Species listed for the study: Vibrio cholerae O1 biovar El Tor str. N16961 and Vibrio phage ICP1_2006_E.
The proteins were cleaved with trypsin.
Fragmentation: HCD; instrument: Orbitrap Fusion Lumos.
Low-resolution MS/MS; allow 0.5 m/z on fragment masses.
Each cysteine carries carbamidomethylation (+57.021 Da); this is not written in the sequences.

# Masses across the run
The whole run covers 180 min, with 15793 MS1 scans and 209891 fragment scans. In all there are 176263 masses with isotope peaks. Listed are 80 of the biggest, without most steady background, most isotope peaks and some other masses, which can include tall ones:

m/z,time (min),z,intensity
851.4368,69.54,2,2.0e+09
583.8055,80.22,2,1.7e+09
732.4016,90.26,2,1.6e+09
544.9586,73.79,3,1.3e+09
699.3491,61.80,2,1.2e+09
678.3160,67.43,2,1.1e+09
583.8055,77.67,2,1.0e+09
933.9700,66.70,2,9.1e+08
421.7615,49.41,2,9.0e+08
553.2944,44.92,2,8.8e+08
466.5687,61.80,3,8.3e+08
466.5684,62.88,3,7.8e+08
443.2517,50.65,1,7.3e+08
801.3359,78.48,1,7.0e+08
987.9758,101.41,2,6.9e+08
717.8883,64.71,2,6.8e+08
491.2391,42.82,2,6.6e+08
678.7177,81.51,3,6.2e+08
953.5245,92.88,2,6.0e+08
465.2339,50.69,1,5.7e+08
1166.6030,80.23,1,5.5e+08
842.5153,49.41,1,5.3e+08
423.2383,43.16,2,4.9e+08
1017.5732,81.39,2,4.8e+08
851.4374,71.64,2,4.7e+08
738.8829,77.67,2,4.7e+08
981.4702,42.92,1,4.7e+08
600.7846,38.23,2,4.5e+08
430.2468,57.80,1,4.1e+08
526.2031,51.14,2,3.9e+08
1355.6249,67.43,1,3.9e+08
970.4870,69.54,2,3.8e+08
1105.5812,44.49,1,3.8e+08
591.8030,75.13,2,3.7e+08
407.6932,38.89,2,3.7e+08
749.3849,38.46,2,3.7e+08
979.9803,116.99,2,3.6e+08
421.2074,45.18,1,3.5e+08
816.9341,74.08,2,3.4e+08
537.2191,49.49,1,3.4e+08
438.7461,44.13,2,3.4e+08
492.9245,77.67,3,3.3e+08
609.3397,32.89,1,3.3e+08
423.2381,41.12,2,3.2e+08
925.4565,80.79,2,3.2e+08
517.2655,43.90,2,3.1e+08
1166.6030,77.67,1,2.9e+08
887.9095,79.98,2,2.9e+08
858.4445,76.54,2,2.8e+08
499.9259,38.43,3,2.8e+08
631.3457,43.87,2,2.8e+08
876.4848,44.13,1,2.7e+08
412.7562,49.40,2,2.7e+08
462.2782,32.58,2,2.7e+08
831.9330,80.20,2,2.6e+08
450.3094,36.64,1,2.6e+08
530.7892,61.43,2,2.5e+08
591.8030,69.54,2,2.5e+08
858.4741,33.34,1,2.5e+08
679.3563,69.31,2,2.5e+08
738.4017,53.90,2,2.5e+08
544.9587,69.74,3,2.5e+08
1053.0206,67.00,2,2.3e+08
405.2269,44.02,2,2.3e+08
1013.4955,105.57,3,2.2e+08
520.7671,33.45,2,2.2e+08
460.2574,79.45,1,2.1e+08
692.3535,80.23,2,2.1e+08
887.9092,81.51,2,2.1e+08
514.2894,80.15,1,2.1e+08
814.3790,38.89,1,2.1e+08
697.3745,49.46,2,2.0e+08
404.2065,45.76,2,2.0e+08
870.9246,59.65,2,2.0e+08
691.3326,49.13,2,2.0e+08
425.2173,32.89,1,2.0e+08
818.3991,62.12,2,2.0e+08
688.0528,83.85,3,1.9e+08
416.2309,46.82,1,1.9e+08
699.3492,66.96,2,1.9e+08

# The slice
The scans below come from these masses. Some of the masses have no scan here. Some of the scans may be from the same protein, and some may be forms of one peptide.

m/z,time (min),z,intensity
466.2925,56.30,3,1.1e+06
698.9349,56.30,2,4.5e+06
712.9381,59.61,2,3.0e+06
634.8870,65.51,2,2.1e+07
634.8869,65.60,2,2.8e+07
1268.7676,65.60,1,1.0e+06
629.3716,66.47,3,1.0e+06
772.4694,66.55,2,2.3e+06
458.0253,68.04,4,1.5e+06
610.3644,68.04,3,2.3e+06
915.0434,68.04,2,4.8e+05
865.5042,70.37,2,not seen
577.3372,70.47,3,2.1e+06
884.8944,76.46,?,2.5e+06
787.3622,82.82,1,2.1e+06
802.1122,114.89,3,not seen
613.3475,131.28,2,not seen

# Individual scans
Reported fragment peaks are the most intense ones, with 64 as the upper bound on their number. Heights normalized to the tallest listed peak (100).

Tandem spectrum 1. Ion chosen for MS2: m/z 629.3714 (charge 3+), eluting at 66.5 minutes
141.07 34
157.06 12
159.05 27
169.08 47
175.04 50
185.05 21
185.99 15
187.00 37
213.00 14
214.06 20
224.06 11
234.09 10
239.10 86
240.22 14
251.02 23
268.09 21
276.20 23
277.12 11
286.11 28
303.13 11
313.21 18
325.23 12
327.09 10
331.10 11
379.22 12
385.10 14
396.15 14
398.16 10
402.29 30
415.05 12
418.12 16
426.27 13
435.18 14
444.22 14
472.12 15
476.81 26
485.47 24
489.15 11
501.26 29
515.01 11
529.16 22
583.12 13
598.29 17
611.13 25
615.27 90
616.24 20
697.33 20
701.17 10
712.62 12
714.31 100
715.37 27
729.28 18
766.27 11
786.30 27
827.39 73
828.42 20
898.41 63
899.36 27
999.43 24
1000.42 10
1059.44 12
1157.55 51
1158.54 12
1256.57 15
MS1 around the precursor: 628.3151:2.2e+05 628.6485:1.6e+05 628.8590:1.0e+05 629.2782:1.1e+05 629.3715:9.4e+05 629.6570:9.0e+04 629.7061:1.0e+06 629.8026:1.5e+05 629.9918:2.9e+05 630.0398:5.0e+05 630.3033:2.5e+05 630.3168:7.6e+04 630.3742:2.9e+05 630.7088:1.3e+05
What each peak is: y1 175.04, y2 303.13, y3 402.29, y4 501.26, y5 615.27, y6 714.31, y7 827.39, y8 898.41, y9 999.43, y11 1157.55, y12 1256.57, b2 187.00, b7 729.28, b8 786.30, b9^2 444.22, b11 1059.44, y2-NH3 286.11, y3-NH3 385.10, y5-NH3 598.29, y6-NH3 697.33, b9-H2O^2 435.18, a2 159.05, y5 13C 616.24, y6 13C 715.37, y7 13C 828.42, y8 13C 899.36, y9 13C 1000.42, y11 13C 1158.54
Proposed sequence: GEFKPAVGTTALVNVVKR, very strong, 99%
Protein: Uncharacterized protein ORF123 (ORF123, F1D1E6, Vibrio phage ICP1)

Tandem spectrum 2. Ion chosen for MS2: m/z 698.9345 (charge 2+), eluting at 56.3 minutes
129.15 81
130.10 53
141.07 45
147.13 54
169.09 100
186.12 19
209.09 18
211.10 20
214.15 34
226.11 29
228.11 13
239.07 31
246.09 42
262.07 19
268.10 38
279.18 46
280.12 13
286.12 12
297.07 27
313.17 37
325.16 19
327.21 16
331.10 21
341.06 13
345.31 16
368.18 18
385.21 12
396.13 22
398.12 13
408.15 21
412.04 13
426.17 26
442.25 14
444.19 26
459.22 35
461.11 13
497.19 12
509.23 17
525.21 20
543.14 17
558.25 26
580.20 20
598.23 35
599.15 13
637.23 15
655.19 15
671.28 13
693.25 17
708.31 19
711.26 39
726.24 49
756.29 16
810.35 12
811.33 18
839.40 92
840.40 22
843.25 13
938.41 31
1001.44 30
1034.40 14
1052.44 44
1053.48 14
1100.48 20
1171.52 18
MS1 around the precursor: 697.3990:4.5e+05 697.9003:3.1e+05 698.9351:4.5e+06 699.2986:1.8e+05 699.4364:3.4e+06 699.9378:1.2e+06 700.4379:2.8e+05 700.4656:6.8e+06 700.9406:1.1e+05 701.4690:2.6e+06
What each peak is: y1 147.13, y2 246.09, y3 345.31, y4 459.22, y5 558.25, y6 671.28, y8 843.25, y10 1001.44, y11 1100.48, y12 1171.52, b2 226.11, b3 297.07, b4 396.13, b7 655.19, b8 726.24, b9 839.40, b10 938.41, b11 1052.44, y2-H2O 228.11, y3-H2O 327.21, y4-NH3 442.25, b2-NH3 209.09, b3-H2O 279.18, b7-H2O 637.23, b8-H2O 708.31, b11-H2O 1034.40, a4 368.18, b9 13C 840.40, b11 13C 1053.48
Proposed sequence: KPAVGTTALVNVVK, very strong, 99%
Protein: Uncharacterized protein ORF123 (ORF123, F1D1E6, Vibrio phage ICP1)

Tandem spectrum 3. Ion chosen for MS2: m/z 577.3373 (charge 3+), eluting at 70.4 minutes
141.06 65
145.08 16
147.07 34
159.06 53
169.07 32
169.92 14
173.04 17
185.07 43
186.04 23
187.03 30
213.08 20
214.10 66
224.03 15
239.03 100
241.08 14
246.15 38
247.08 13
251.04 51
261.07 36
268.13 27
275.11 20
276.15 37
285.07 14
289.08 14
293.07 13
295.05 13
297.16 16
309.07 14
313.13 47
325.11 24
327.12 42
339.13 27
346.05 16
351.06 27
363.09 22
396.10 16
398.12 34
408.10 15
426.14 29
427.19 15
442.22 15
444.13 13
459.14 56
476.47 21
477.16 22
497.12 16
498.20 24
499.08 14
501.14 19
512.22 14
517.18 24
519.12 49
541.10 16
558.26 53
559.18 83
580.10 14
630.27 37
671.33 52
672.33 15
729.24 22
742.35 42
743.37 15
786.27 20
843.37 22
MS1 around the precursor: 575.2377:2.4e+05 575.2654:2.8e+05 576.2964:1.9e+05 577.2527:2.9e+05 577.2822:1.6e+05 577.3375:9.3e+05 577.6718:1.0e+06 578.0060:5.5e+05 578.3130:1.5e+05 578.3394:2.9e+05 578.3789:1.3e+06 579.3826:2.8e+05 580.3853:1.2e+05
Against scan 1, this peptide measures about 156.10 Da lighter. Shared peaks include that scan's b2, b7 and b8. Shifted by that mass: scan 1's y2 to 147.07 (y1 here), y3 to 246.15 (y2 here), y5 to 459.14 (y4 here), y6 to 558.26 (y5 here), y7 to 671.33 (y6 here).
What each peak is: y1 147.07, y2 246.15, y3^2 173.04, y4 459.14, y5 558.26, y6 671.33, y7 742.35, y8 843.37, y10^2 501.14, b2 187.03, b5 559.18, b6 630.27, b7 729.24, b8 786.27, y3-H2O 327.12, y4-NH3 442.22, a2 159.06, b9^2 or b4-H2O 444.13, y6 13C 672.33, y7 13C 743.37
Proposed sequence: GEFKPAVGTTALVNVVK, very strong, 99%
Protein: Uncharacterized protein ORF123 (ORF123, F1D1E6, Vibrio phage ICP1)

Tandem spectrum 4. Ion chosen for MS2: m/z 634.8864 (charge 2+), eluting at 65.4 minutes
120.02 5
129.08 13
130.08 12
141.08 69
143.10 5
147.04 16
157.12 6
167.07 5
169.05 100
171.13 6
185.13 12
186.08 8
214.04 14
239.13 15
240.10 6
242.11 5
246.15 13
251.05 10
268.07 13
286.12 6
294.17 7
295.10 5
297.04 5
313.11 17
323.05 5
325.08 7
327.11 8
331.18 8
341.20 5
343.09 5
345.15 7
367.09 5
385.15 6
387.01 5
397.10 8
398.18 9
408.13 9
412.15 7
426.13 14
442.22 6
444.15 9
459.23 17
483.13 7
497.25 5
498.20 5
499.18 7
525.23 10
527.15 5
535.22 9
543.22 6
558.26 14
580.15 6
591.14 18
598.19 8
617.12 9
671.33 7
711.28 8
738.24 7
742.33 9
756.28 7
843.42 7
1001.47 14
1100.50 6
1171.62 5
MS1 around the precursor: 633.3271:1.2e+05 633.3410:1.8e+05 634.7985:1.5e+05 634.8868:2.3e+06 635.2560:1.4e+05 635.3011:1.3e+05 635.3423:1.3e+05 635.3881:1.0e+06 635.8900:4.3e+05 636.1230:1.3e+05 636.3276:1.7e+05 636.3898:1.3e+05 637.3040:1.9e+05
Relative to scan 2, the neutral mass is about 128.10 Da lighter. The peaks in common include that scan's y3, y4, y5, y6, y8, y10, y11 and y12. Shifted by that mass: scan 2's b3 to 169.05 (b2 here), b4 to 268.07 (b3 here), b7 to 527.15 (b6 here), b8 to 598.19 (b7 here), b9 to 711.28 (b8 here).
What each peak is: y1 147.04, y2 246.15, y3 345.15, y4 459.23, y5 558.26, y6 671.33, y7 742.33, y8 843.42, y10 1001.47, y11 1100.50, y12 1171.62, b2 169.05, b3 268.07, b4 325.08, b5 426.13, b6 527.15, b7 598.19, b8 711.28, y1-H2O 129.08, y3-H2O 327.11, y4-NH3 442.22, b3-NH3 251.05, b5-H2O 408.13, b7-H2O 580.15, a2 141.08, a4 297.04, a5 398.18, a6 499.18
Proposed sequence: PAVGTTALVNVVK, very strong, 99%
Protein: Uncharacterized protein ORF123 (ORF123, F1D1E6, Vibrio phage ICP1)

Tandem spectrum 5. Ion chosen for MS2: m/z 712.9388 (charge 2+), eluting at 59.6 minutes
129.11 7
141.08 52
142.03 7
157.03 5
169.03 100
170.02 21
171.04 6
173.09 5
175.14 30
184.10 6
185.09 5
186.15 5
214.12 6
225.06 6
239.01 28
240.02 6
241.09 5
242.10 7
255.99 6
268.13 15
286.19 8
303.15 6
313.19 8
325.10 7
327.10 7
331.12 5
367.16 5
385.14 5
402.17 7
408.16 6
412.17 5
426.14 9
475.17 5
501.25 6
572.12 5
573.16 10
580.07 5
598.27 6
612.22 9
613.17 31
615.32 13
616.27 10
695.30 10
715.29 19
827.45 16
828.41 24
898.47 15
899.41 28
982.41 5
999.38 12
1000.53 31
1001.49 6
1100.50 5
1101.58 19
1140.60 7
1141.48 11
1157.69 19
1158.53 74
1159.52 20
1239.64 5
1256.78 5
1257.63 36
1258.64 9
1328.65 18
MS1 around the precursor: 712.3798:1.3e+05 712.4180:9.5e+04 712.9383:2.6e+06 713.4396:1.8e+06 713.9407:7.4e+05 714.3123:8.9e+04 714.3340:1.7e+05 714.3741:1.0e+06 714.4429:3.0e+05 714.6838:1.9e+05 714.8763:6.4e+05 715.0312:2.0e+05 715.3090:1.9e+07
Relative to scan 4, this peptide measures about 156.10 Da heavier. The peaks in common include that scan's b2, b3, b4 and b5. Shifted by that mass: scan 4's y1 to 303.15 (y2 here), y2 to 402.17 (y3 here), y3 to 501.25 (y4 here), y4 to 615.32 (y5 here), y6 to 827.45 (y7 here).
What each peak is: y1 175.14, y2 303.15, y3 402.17, y4 501.25, y5 615.32, y7 827.45, y8 898.47, y10 1100.50, y11 1157.69, y12 1256.78, b2 169.03, b3 268.13, b4 325.10, b5 426.14, y1-H2O 157.03, y2-NH3 286.19, y3-NH3 385.14, y11-NH3 1140.60, y12-NH3 1239.64, b5-H2O 408.16, a2 141.08
Proposed sequence: PAVGTTALVNVVKR, very strong, 99%
Protein: Uncharacterized protein ORF123 (ORF123, F1D1E6, Vibrio phage ICP1)

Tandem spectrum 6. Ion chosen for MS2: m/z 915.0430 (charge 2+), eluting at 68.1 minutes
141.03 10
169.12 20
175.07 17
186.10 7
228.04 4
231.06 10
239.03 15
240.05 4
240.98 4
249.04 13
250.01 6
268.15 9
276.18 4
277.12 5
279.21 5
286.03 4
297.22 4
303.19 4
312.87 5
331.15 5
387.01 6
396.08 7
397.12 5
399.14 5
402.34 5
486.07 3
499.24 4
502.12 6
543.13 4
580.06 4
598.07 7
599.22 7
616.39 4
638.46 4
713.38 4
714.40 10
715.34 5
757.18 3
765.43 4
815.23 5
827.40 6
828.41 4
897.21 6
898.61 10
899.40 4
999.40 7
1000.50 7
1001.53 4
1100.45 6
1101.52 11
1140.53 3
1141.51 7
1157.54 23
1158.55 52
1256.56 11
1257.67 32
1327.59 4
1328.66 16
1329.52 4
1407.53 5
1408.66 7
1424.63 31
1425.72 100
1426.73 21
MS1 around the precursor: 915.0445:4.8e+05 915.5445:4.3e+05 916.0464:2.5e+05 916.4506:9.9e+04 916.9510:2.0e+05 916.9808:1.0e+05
Against scan 1, the neutral mass is about 57.02 Da lighter. Shared peaks include that scan's y2, y3, y6, y7, y8, y9, y11 and y12.
What each peak is: y1 175.07, y2 303.19, y3 402.34, y6 714.40, y7 827.40, y8 898.61, y9 999.40, y10 1100.45, y11 1157.54, y12 1256.56, y13 1327.59, y14 1424.63, b2 277.12, b4 502.12, b13 1328.66, y2-NH3 286.03, y11-NH3 1140.53, b3-H2O 387.01, a2 249.04, y6 13C 715.34, y7 13C 828.41, b13 13C 1329.52
Proposed sequence: EFKPAVGTTALVNVVKR, very strong, 99%
Protein: Uncharacterized protein ORF123 (ORF123, F1D1E6, Vibrio phage ICP1)

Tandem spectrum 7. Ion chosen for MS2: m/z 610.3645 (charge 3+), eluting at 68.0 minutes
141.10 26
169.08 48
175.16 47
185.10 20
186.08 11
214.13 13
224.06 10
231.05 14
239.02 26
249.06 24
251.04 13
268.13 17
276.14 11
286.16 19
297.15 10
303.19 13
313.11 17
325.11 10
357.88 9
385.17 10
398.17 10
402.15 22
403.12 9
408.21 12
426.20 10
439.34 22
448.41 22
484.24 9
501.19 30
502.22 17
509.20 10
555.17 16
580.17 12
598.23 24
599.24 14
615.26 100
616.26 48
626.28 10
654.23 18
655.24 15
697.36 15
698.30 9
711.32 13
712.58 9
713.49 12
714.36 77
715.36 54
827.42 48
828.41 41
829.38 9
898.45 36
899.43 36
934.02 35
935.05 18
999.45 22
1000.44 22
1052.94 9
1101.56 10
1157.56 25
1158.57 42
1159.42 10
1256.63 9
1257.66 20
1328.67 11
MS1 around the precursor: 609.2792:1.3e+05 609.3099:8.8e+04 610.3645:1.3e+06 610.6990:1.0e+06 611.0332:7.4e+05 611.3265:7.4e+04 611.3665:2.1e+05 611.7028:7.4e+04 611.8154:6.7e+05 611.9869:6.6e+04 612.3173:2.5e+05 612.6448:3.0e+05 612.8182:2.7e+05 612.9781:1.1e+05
The same neutral mass as scan 6, in a different charge state and at about the same time. Recurring here: that scan's y2, y3, y6, y7, y8, y9, y11 and y12.
What each peak is: y1 175.16, y2 303.19, y3 402.15, y4 501.19, y4^2 251.04, y5 615.26, y6 714.36, y7 827.42, y8 898.45, y9 999.45, y11 1157.56, y12 1256.63, b13 1328.67, y3-NH3 385.17, y4-NH3 484.24, y5-NH3 598.23, y6-NH3 697.36, b5-H2O 555.17, b6-H2O 654.23, b7-H2O 711.32, a2 249.06, y5 13C 616.26
Proposed sequence: EFKPAVGTTALVNVVKR, very strong, 99%
Protein: Uncharacterized protein ORF123 (ORF123, F1D1E6, Vibrio phage ICP1)

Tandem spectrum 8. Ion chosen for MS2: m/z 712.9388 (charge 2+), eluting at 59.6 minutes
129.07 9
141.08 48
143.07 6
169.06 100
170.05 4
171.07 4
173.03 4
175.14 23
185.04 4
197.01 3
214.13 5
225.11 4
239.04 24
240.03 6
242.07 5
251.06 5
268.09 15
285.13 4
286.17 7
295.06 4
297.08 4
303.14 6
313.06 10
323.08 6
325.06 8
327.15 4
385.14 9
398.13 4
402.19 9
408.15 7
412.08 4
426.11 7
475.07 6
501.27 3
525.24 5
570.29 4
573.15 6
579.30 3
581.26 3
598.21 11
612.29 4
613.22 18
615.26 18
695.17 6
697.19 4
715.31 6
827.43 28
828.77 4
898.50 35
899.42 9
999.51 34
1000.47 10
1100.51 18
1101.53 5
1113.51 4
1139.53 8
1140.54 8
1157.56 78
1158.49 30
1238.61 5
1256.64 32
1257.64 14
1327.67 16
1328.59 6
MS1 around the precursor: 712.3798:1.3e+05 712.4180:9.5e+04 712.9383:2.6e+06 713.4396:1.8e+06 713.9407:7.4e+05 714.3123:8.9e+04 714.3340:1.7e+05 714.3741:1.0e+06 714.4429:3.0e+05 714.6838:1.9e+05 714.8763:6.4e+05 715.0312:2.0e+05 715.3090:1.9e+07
The same precursor as scan 5 and at about the same time. The peaks in common include that scan's y3, y4, y5, y7, y8, y10, y11 and y12.
What each peak is: y1 175.14, y2 303.14, y3 402.19, y4 501.27, y5 615.26, y7 827.43, y8 898.50, y9 999.51, y10 1100.51, y11 1157.56, y11^2 579.30, y12 1256.64, y13 1327.67, b2 169.06, b3 268.09, b4 325.06, b5 426.11, b7 598.21, y2-H2O 285.13, y2-NH3 286.17, y3-NH3 385.14, y11-H2O 1139.53, y12-H2O 1238.61, b3-NH3 251.06, b5-H2O 408.15, a2 141.08, a4 297.08, a5 398.13, y8 13C 899.42, y9 13C 1000.47, y10 13C 1101.53, y11 13C 1158.49, y12 13C 1257.64, y13 13C 1328.59
Proposed sequence: PAVGTTALVNVVKR, very strong, 99%
Protein: Uncharacterized protein ORF123 (ORF123, F1D1E6, Vibrio phage ICP1)

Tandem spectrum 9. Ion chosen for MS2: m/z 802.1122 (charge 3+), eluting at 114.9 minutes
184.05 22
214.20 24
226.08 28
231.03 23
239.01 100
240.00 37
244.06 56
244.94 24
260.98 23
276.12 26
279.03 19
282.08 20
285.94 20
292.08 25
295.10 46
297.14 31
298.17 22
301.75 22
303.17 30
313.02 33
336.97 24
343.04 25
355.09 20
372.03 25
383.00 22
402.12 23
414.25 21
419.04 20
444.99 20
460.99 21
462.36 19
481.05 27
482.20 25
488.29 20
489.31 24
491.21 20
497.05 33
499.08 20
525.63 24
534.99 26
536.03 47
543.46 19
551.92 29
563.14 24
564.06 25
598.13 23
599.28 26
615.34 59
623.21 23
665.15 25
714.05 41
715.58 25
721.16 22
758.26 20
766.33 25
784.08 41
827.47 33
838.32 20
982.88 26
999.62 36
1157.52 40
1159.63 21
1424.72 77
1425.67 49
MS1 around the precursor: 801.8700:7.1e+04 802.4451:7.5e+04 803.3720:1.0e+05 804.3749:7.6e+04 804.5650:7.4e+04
Relative to scan 1, the neutral mass is about 518.22 Da heavier. The peaks in common include that scan's y2, y3, y5, y7, y9 and y11.
What each peak is: y2 303.17, y3 402.12, y5 615.34, y7 827.47, y7^2 414.25, y9 999.62, y11 1157.52, y14 1424.72, y20^3 721.16, b2 244.06, b3 372.03, b2-H2O 226.08, b3-NH3 355.09, a4 or b8^2 491.21, y14 13C 1425.67
Proposed sequence: DQQFGEFKPAVGTTALVNVVKR, strong, 90%
Protein: Uncharacterized protein ORF123 (ORF123, F1D1E6, Vibrio phage ICP1)

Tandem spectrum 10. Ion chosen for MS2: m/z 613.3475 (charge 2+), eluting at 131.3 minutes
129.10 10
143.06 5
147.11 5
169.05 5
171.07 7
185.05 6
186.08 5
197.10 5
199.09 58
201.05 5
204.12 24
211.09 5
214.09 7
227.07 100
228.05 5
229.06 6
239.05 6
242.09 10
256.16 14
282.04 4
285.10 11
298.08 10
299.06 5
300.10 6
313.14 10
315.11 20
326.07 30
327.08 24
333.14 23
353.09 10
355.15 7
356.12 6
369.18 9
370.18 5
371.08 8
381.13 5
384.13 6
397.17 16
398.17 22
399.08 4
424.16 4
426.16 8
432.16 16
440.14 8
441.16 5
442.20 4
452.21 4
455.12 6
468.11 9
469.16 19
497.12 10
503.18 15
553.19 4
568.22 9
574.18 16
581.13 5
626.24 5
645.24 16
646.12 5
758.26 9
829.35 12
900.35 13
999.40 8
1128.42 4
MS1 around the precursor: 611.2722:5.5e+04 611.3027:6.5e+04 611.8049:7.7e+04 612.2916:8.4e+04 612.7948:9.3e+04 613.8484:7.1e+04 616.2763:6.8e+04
What each peak is: y1 147.11, y2 204.12, y3 333.14, y4 432.16, y5 503.18, y6 574.18, y7 645.24, y8 758.26, y9 829.35, y10 900.35, y11 999.40, b2 227.07, b3 326.07, b4 397.17, b5 468.11, b6 581.13, y1-H2O 129.10, y3-H2O 315.11, a2 199.09, a3 298.08, a4 369.18, a5 440.14, y7 13C 646.12
Proposed sequence: PEVAALAAAVEGK, very strong, 99%
Protein: Uncharacterized protein ORF123 (ORF123, F1D1E6, Vibrio phage ICP1)

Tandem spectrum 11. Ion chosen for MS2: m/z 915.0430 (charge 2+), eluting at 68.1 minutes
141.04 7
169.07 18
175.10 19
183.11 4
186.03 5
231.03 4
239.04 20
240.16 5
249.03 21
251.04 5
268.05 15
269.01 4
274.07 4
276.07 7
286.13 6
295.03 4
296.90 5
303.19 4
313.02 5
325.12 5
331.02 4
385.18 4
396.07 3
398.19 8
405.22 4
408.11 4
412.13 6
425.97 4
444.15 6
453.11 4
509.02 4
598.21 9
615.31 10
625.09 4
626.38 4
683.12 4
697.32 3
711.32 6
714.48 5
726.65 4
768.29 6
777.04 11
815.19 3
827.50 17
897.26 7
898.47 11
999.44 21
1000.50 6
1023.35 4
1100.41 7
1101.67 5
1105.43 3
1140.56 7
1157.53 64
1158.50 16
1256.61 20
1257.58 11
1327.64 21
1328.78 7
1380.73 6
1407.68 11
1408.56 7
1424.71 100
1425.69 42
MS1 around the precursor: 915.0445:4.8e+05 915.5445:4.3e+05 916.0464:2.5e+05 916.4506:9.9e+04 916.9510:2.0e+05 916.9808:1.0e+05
The same precursor as scan 6 and at about the same time. Shared peaks include that scan's y7, y8, y9, y10, y11, y12, y13 and y14.
What each peak is: y1 175.10, y2 303.19, y5 615.31, y7 827.50, y8 898.47, y9 999.44, y10 1100.41, y11 1157.53, y12 1256.61, y13 1327.64, y14 1424.71, y15^2 777.04, b3 405.22, y2-NH3 286.13, y3-NH3 385.18, y5-NH3 598.21, y6-NH3 697.32, y11-NH3 1140.56, y14-NH3 1407.68, b7-H2O 711.32, a2 249.03, y9 13C 1000.50, y11 13C 1158.50, y12 13C 1257.58, y14-NH3 13C 1408.56, y14 13C 1425.69
Proposed sequence: EFKPAVGTTALVNVVKR, very strong, 99%
Protein: Uncharacterized protein ORF123 (ORF123, F1D1E6, Vibrio phage ICP1)

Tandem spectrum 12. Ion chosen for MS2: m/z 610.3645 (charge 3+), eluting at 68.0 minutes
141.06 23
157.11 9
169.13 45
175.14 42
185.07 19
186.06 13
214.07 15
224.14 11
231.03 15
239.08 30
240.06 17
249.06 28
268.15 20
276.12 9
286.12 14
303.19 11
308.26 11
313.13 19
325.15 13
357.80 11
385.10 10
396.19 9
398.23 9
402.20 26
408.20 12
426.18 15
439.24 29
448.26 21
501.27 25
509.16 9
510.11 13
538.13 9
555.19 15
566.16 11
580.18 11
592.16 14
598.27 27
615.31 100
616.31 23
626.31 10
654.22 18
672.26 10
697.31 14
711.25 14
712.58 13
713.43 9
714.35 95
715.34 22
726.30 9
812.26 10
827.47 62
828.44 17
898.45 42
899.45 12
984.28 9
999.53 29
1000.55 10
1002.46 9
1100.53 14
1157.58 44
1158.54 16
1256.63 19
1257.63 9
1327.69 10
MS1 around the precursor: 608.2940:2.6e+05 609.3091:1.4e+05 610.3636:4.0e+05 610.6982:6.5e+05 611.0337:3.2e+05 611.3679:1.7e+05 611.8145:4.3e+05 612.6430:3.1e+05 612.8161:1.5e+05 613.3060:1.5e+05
Same precursor as scan 7 and at about the same time. The peaks in common include scan 7's y4, y5, y6, y7, y8, y9, y11 and y12.
What each peak is: y1 175.14, y2 303.19, y3 402.20, y4 501.27, y5 615.31, y5^2 308.26, y6 714.35, y6^2 357.80, y7 827.47, y8 898.45, y9 999.53, y10 1100.53, y11 1157.58, y12 1256.63, y13 1327.69, b6 672.26, b10 1002.46, y2-NH3 286.12, y5-NH3 598.27, y6-NH3 697.31, b5-H2O 555.19, b6-H2O 654.22, b7-H2O 711.25, a2 249.06, y5 13C 616.31, y6 13C 715.34, y7 13C 828.44, y8 13C 899.45, y9 13C 1000.55, y11 13C 1158.54, y12 13C 1257.63
Proposed sequence: EFKPAVGTTALVNVVKR, very strong, 99%
Protein: Uncharacterized protein ORF123 (ORF123, F1D1E6, Vibrio phage ICP1)

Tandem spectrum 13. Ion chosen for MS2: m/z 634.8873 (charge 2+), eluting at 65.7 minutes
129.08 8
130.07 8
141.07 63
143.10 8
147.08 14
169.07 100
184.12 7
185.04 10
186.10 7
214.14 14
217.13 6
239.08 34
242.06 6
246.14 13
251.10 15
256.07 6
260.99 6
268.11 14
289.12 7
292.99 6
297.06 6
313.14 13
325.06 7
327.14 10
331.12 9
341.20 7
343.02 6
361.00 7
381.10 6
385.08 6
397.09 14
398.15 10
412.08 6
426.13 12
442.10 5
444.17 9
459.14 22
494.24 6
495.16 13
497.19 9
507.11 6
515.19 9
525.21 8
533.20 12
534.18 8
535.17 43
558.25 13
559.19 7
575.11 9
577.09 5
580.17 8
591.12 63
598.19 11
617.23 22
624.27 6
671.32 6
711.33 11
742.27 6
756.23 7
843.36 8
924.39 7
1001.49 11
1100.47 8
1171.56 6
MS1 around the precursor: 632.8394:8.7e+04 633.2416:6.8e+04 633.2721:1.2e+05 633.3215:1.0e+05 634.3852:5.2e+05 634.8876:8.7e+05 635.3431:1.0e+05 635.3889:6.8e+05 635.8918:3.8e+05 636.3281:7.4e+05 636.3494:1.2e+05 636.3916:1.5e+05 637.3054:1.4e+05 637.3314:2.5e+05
The same precursor as scan 4 and at about the same time. Recurring here: that scan's y4, y5, y6, y7, y8, y10, y11 and y12.
What each peak is: y1 147.08, y2 246.14, y4 459.14, y5 558.25, y6 671.32, y7 742.27, y8 843.36, y10 1001.49, y11 1100.47, y12 1171.56, b2 169.07, b3 268.11, b4 325.06, b5 426.13, b7 598.19, b8 711.33, b10 924.39, y1-H2O 129.08, y3-H2O 327.14, y4-NH3 442.10, b3-NH3 251.10, b7-H2O 580.17, a2 141.07, a4 297.06
Proposed sequence: PAVGTTALVNVVK, very strong, 99%
Protein: Uncharacterized protein ORF123 (ORF123, F1D1E6, Vibrio phage ICP1)

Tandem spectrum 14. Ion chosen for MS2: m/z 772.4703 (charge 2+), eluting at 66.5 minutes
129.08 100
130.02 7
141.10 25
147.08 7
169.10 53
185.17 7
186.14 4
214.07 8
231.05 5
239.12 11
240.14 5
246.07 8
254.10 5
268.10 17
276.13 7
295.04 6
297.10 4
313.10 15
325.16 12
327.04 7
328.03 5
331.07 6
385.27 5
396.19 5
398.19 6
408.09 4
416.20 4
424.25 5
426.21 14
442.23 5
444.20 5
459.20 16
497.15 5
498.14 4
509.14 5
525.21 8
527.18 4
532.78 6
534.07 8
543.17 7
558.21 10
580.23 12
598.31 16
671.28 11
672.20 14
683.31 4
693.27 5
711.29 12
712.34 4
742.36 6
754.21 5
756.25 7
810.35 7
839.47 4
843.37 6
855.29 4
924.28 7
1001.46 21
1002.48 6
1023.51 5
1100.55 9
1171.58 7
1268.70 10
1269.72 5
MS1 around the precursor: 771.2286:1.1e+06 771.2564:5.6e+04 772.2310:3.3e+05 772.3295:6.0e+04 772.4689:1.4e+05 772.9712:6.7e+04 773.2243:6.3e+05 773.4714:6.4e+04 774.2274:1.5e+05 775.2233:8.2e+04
Relative to scan 2, the neutral mass is about 147.07 Da heavier. Recurring here: that scan's y1, y2, y4, y5, y6, y8, y10 and y11. Moved by the same mass: that scan's b3 to 444.20 (b4 here).
What each peak is: y1 147.08, y2 246.07, y4 459.20, y5 558.21, y6 671.28, y7 742.36, y8 843.37, y10 1001.46, y11 1100.55, y13 1268.70, b2 276.13, b4 444.20, y1-H2O 129.08, y3-H2O 327.04, y4-NH3 442.23, b4-H2O 426.21, b5-H2O 525.21, b7-H2O 683.31, b9-H2O 855.29, a4 416.20, y10 13C 1002.48, y13 13C 1269.72
Proposed sequence: FKPAVGTTALVNVVK, very strong, 99%
Protein: Uncharacterized protein ORF123 (ORF123, F1D1E6, Vibrio phage ICP1)

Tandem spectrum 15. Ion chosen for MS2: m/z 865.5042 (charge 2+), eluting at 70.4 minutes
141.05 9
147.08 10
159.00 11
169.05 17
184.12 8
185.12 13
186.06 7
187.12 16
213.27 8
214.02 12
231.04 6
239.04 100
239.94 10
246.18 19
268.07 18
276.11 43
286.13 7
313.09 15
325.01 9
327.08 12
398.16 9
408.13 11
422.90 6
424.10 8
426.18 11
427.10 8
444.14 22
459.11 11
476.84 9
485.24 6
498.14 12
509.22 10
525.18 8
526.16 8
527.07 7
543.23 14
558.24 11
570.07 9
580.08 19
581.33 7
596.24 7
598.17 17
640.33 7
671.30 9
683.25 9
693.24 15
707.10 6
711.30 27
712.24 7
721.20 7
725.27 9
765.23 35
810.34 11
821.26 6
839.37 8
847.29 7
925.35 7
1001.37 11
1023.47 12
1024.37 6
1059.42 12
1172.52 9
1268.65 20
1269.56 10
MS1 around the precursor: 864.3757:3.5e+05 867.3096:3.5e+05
The same neutral mass as scan 3, at another charge and at about the same time. Recurring here: that scan's b2, y1, y2, y4, y5 and y6.
What each peak is: y1 147.08, y2 246.18, y4 459.11, y5 558.24, y6 671.30, y10 1001.37, y13 1268.65, b2 187.12, b11 1059.42, b12 1172.52, y3-H2O 327.08, y7-NH3 725.27, b2-H2O 169.05, b4-H2O 444.14, b7-H2O 711.30, a2 159.00, y13 13C 1269.56
Proposed sequence: GEFKPAVGTTALVNVVK, very strong, 99%
Protein: Uncharacterized protein ORF123 (ORF123, F1D1E6, Vibrio phage ICP1)

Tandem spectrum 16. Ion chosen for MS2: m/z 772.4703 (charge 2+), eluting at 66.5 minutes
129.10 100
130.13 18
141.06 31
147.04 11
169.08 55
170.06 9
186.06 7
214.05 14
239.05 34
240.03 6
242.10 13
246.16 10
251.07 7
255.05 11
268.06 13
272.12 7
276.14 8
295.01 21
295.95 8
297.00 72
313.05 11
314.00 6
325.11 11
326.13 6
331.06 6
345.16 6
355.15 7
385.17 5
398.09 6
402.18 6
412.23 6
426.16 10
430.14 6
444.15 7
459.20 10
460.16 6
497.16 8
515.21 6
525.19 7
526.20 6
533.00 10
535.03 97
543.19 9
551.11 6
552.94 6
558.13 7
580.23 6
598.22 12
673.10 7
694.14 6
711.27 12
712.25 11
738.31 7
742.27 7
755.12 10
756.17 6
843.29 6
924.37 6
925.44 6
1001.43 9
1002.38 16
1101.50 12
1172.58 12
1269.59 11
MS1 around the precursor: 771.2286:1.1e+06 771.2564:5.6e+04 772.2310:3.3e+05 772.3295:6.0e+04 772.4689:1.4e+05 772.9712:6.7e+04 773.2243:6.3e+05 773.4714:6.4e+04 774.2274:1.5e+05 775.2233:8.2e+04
The same precursor as scan 14 and at about the same time. The peaks in common include that scan's b2, b4, y1, y2, y4 and y10.
What each peak is: y1 147.04, y2 246.16, y4 459.20, y10 1001.43, y11^2 551.11, b2 276.14, b4 444.15, b5 543.19, y1-H2O 129.10, b3-H2O 355.15, b4-H2O 426.16, b5-H2O 525.19, a5 515.21
Proposed sequence: FKPAVGTTALVNVVK, very strong, 99%
Protein: Uncharacterized protein ORF123 (ORF123, F1D1E6, Vibrio phage ICP1)

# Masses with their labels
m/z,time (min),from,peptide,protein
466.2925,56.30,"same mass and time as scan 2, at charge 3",KPAVGTTALVNVVK,ORF123
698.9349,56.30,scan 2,KPAVGTTALVNVVK,ORF123
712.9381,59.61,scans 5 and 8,PAVGTTALVNVVKR,ORF123
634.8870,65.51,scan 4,PAVGTTALVNVVK,ORF123
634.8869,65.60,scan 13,PAVGTTALVNVVK,ORF123
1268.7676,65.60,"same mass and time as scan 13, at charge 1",PAVGTTALVNVVK,ORF123
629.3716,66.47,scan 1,GEFKPAVGTTALVNVVKR,ORF123
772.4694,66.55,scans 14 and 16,FKPAVGTTALVNVVK,ORF123
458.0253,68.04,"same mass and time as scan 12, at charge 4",EFKPAVGTTALVNVVKR,ORF123
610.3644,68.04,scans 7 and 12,EFKPAVGTTALVNVVKR,ORF123
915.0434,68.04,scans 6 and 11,EFKPAVGTTALVNVVKR,ORF123
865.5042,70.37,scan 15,GEFKPAVGTTALVNVVK,ORF123
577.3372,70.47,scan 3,GEFKPAVGTTALVNVVK,ORF123
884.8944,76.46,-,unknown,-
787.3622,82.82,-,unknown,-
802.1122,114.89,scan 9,DQQFGEFKPAVGTTALVNVVKR,ORF123
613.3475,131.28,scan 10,PEVAALAAAVEGK,ORF123

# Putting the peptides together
- Scans 1, 2, 3, 4, 5, 6, 7, 8, 9, 10, 11, 12, 13, 14, 15 and 16: 9 peptides of Uncharacterized protein ORF123 (ORF123, F1D1E6, Vibrio phage ICP1). These scans cover residues 58-79 and 100-112 of its 127 residues.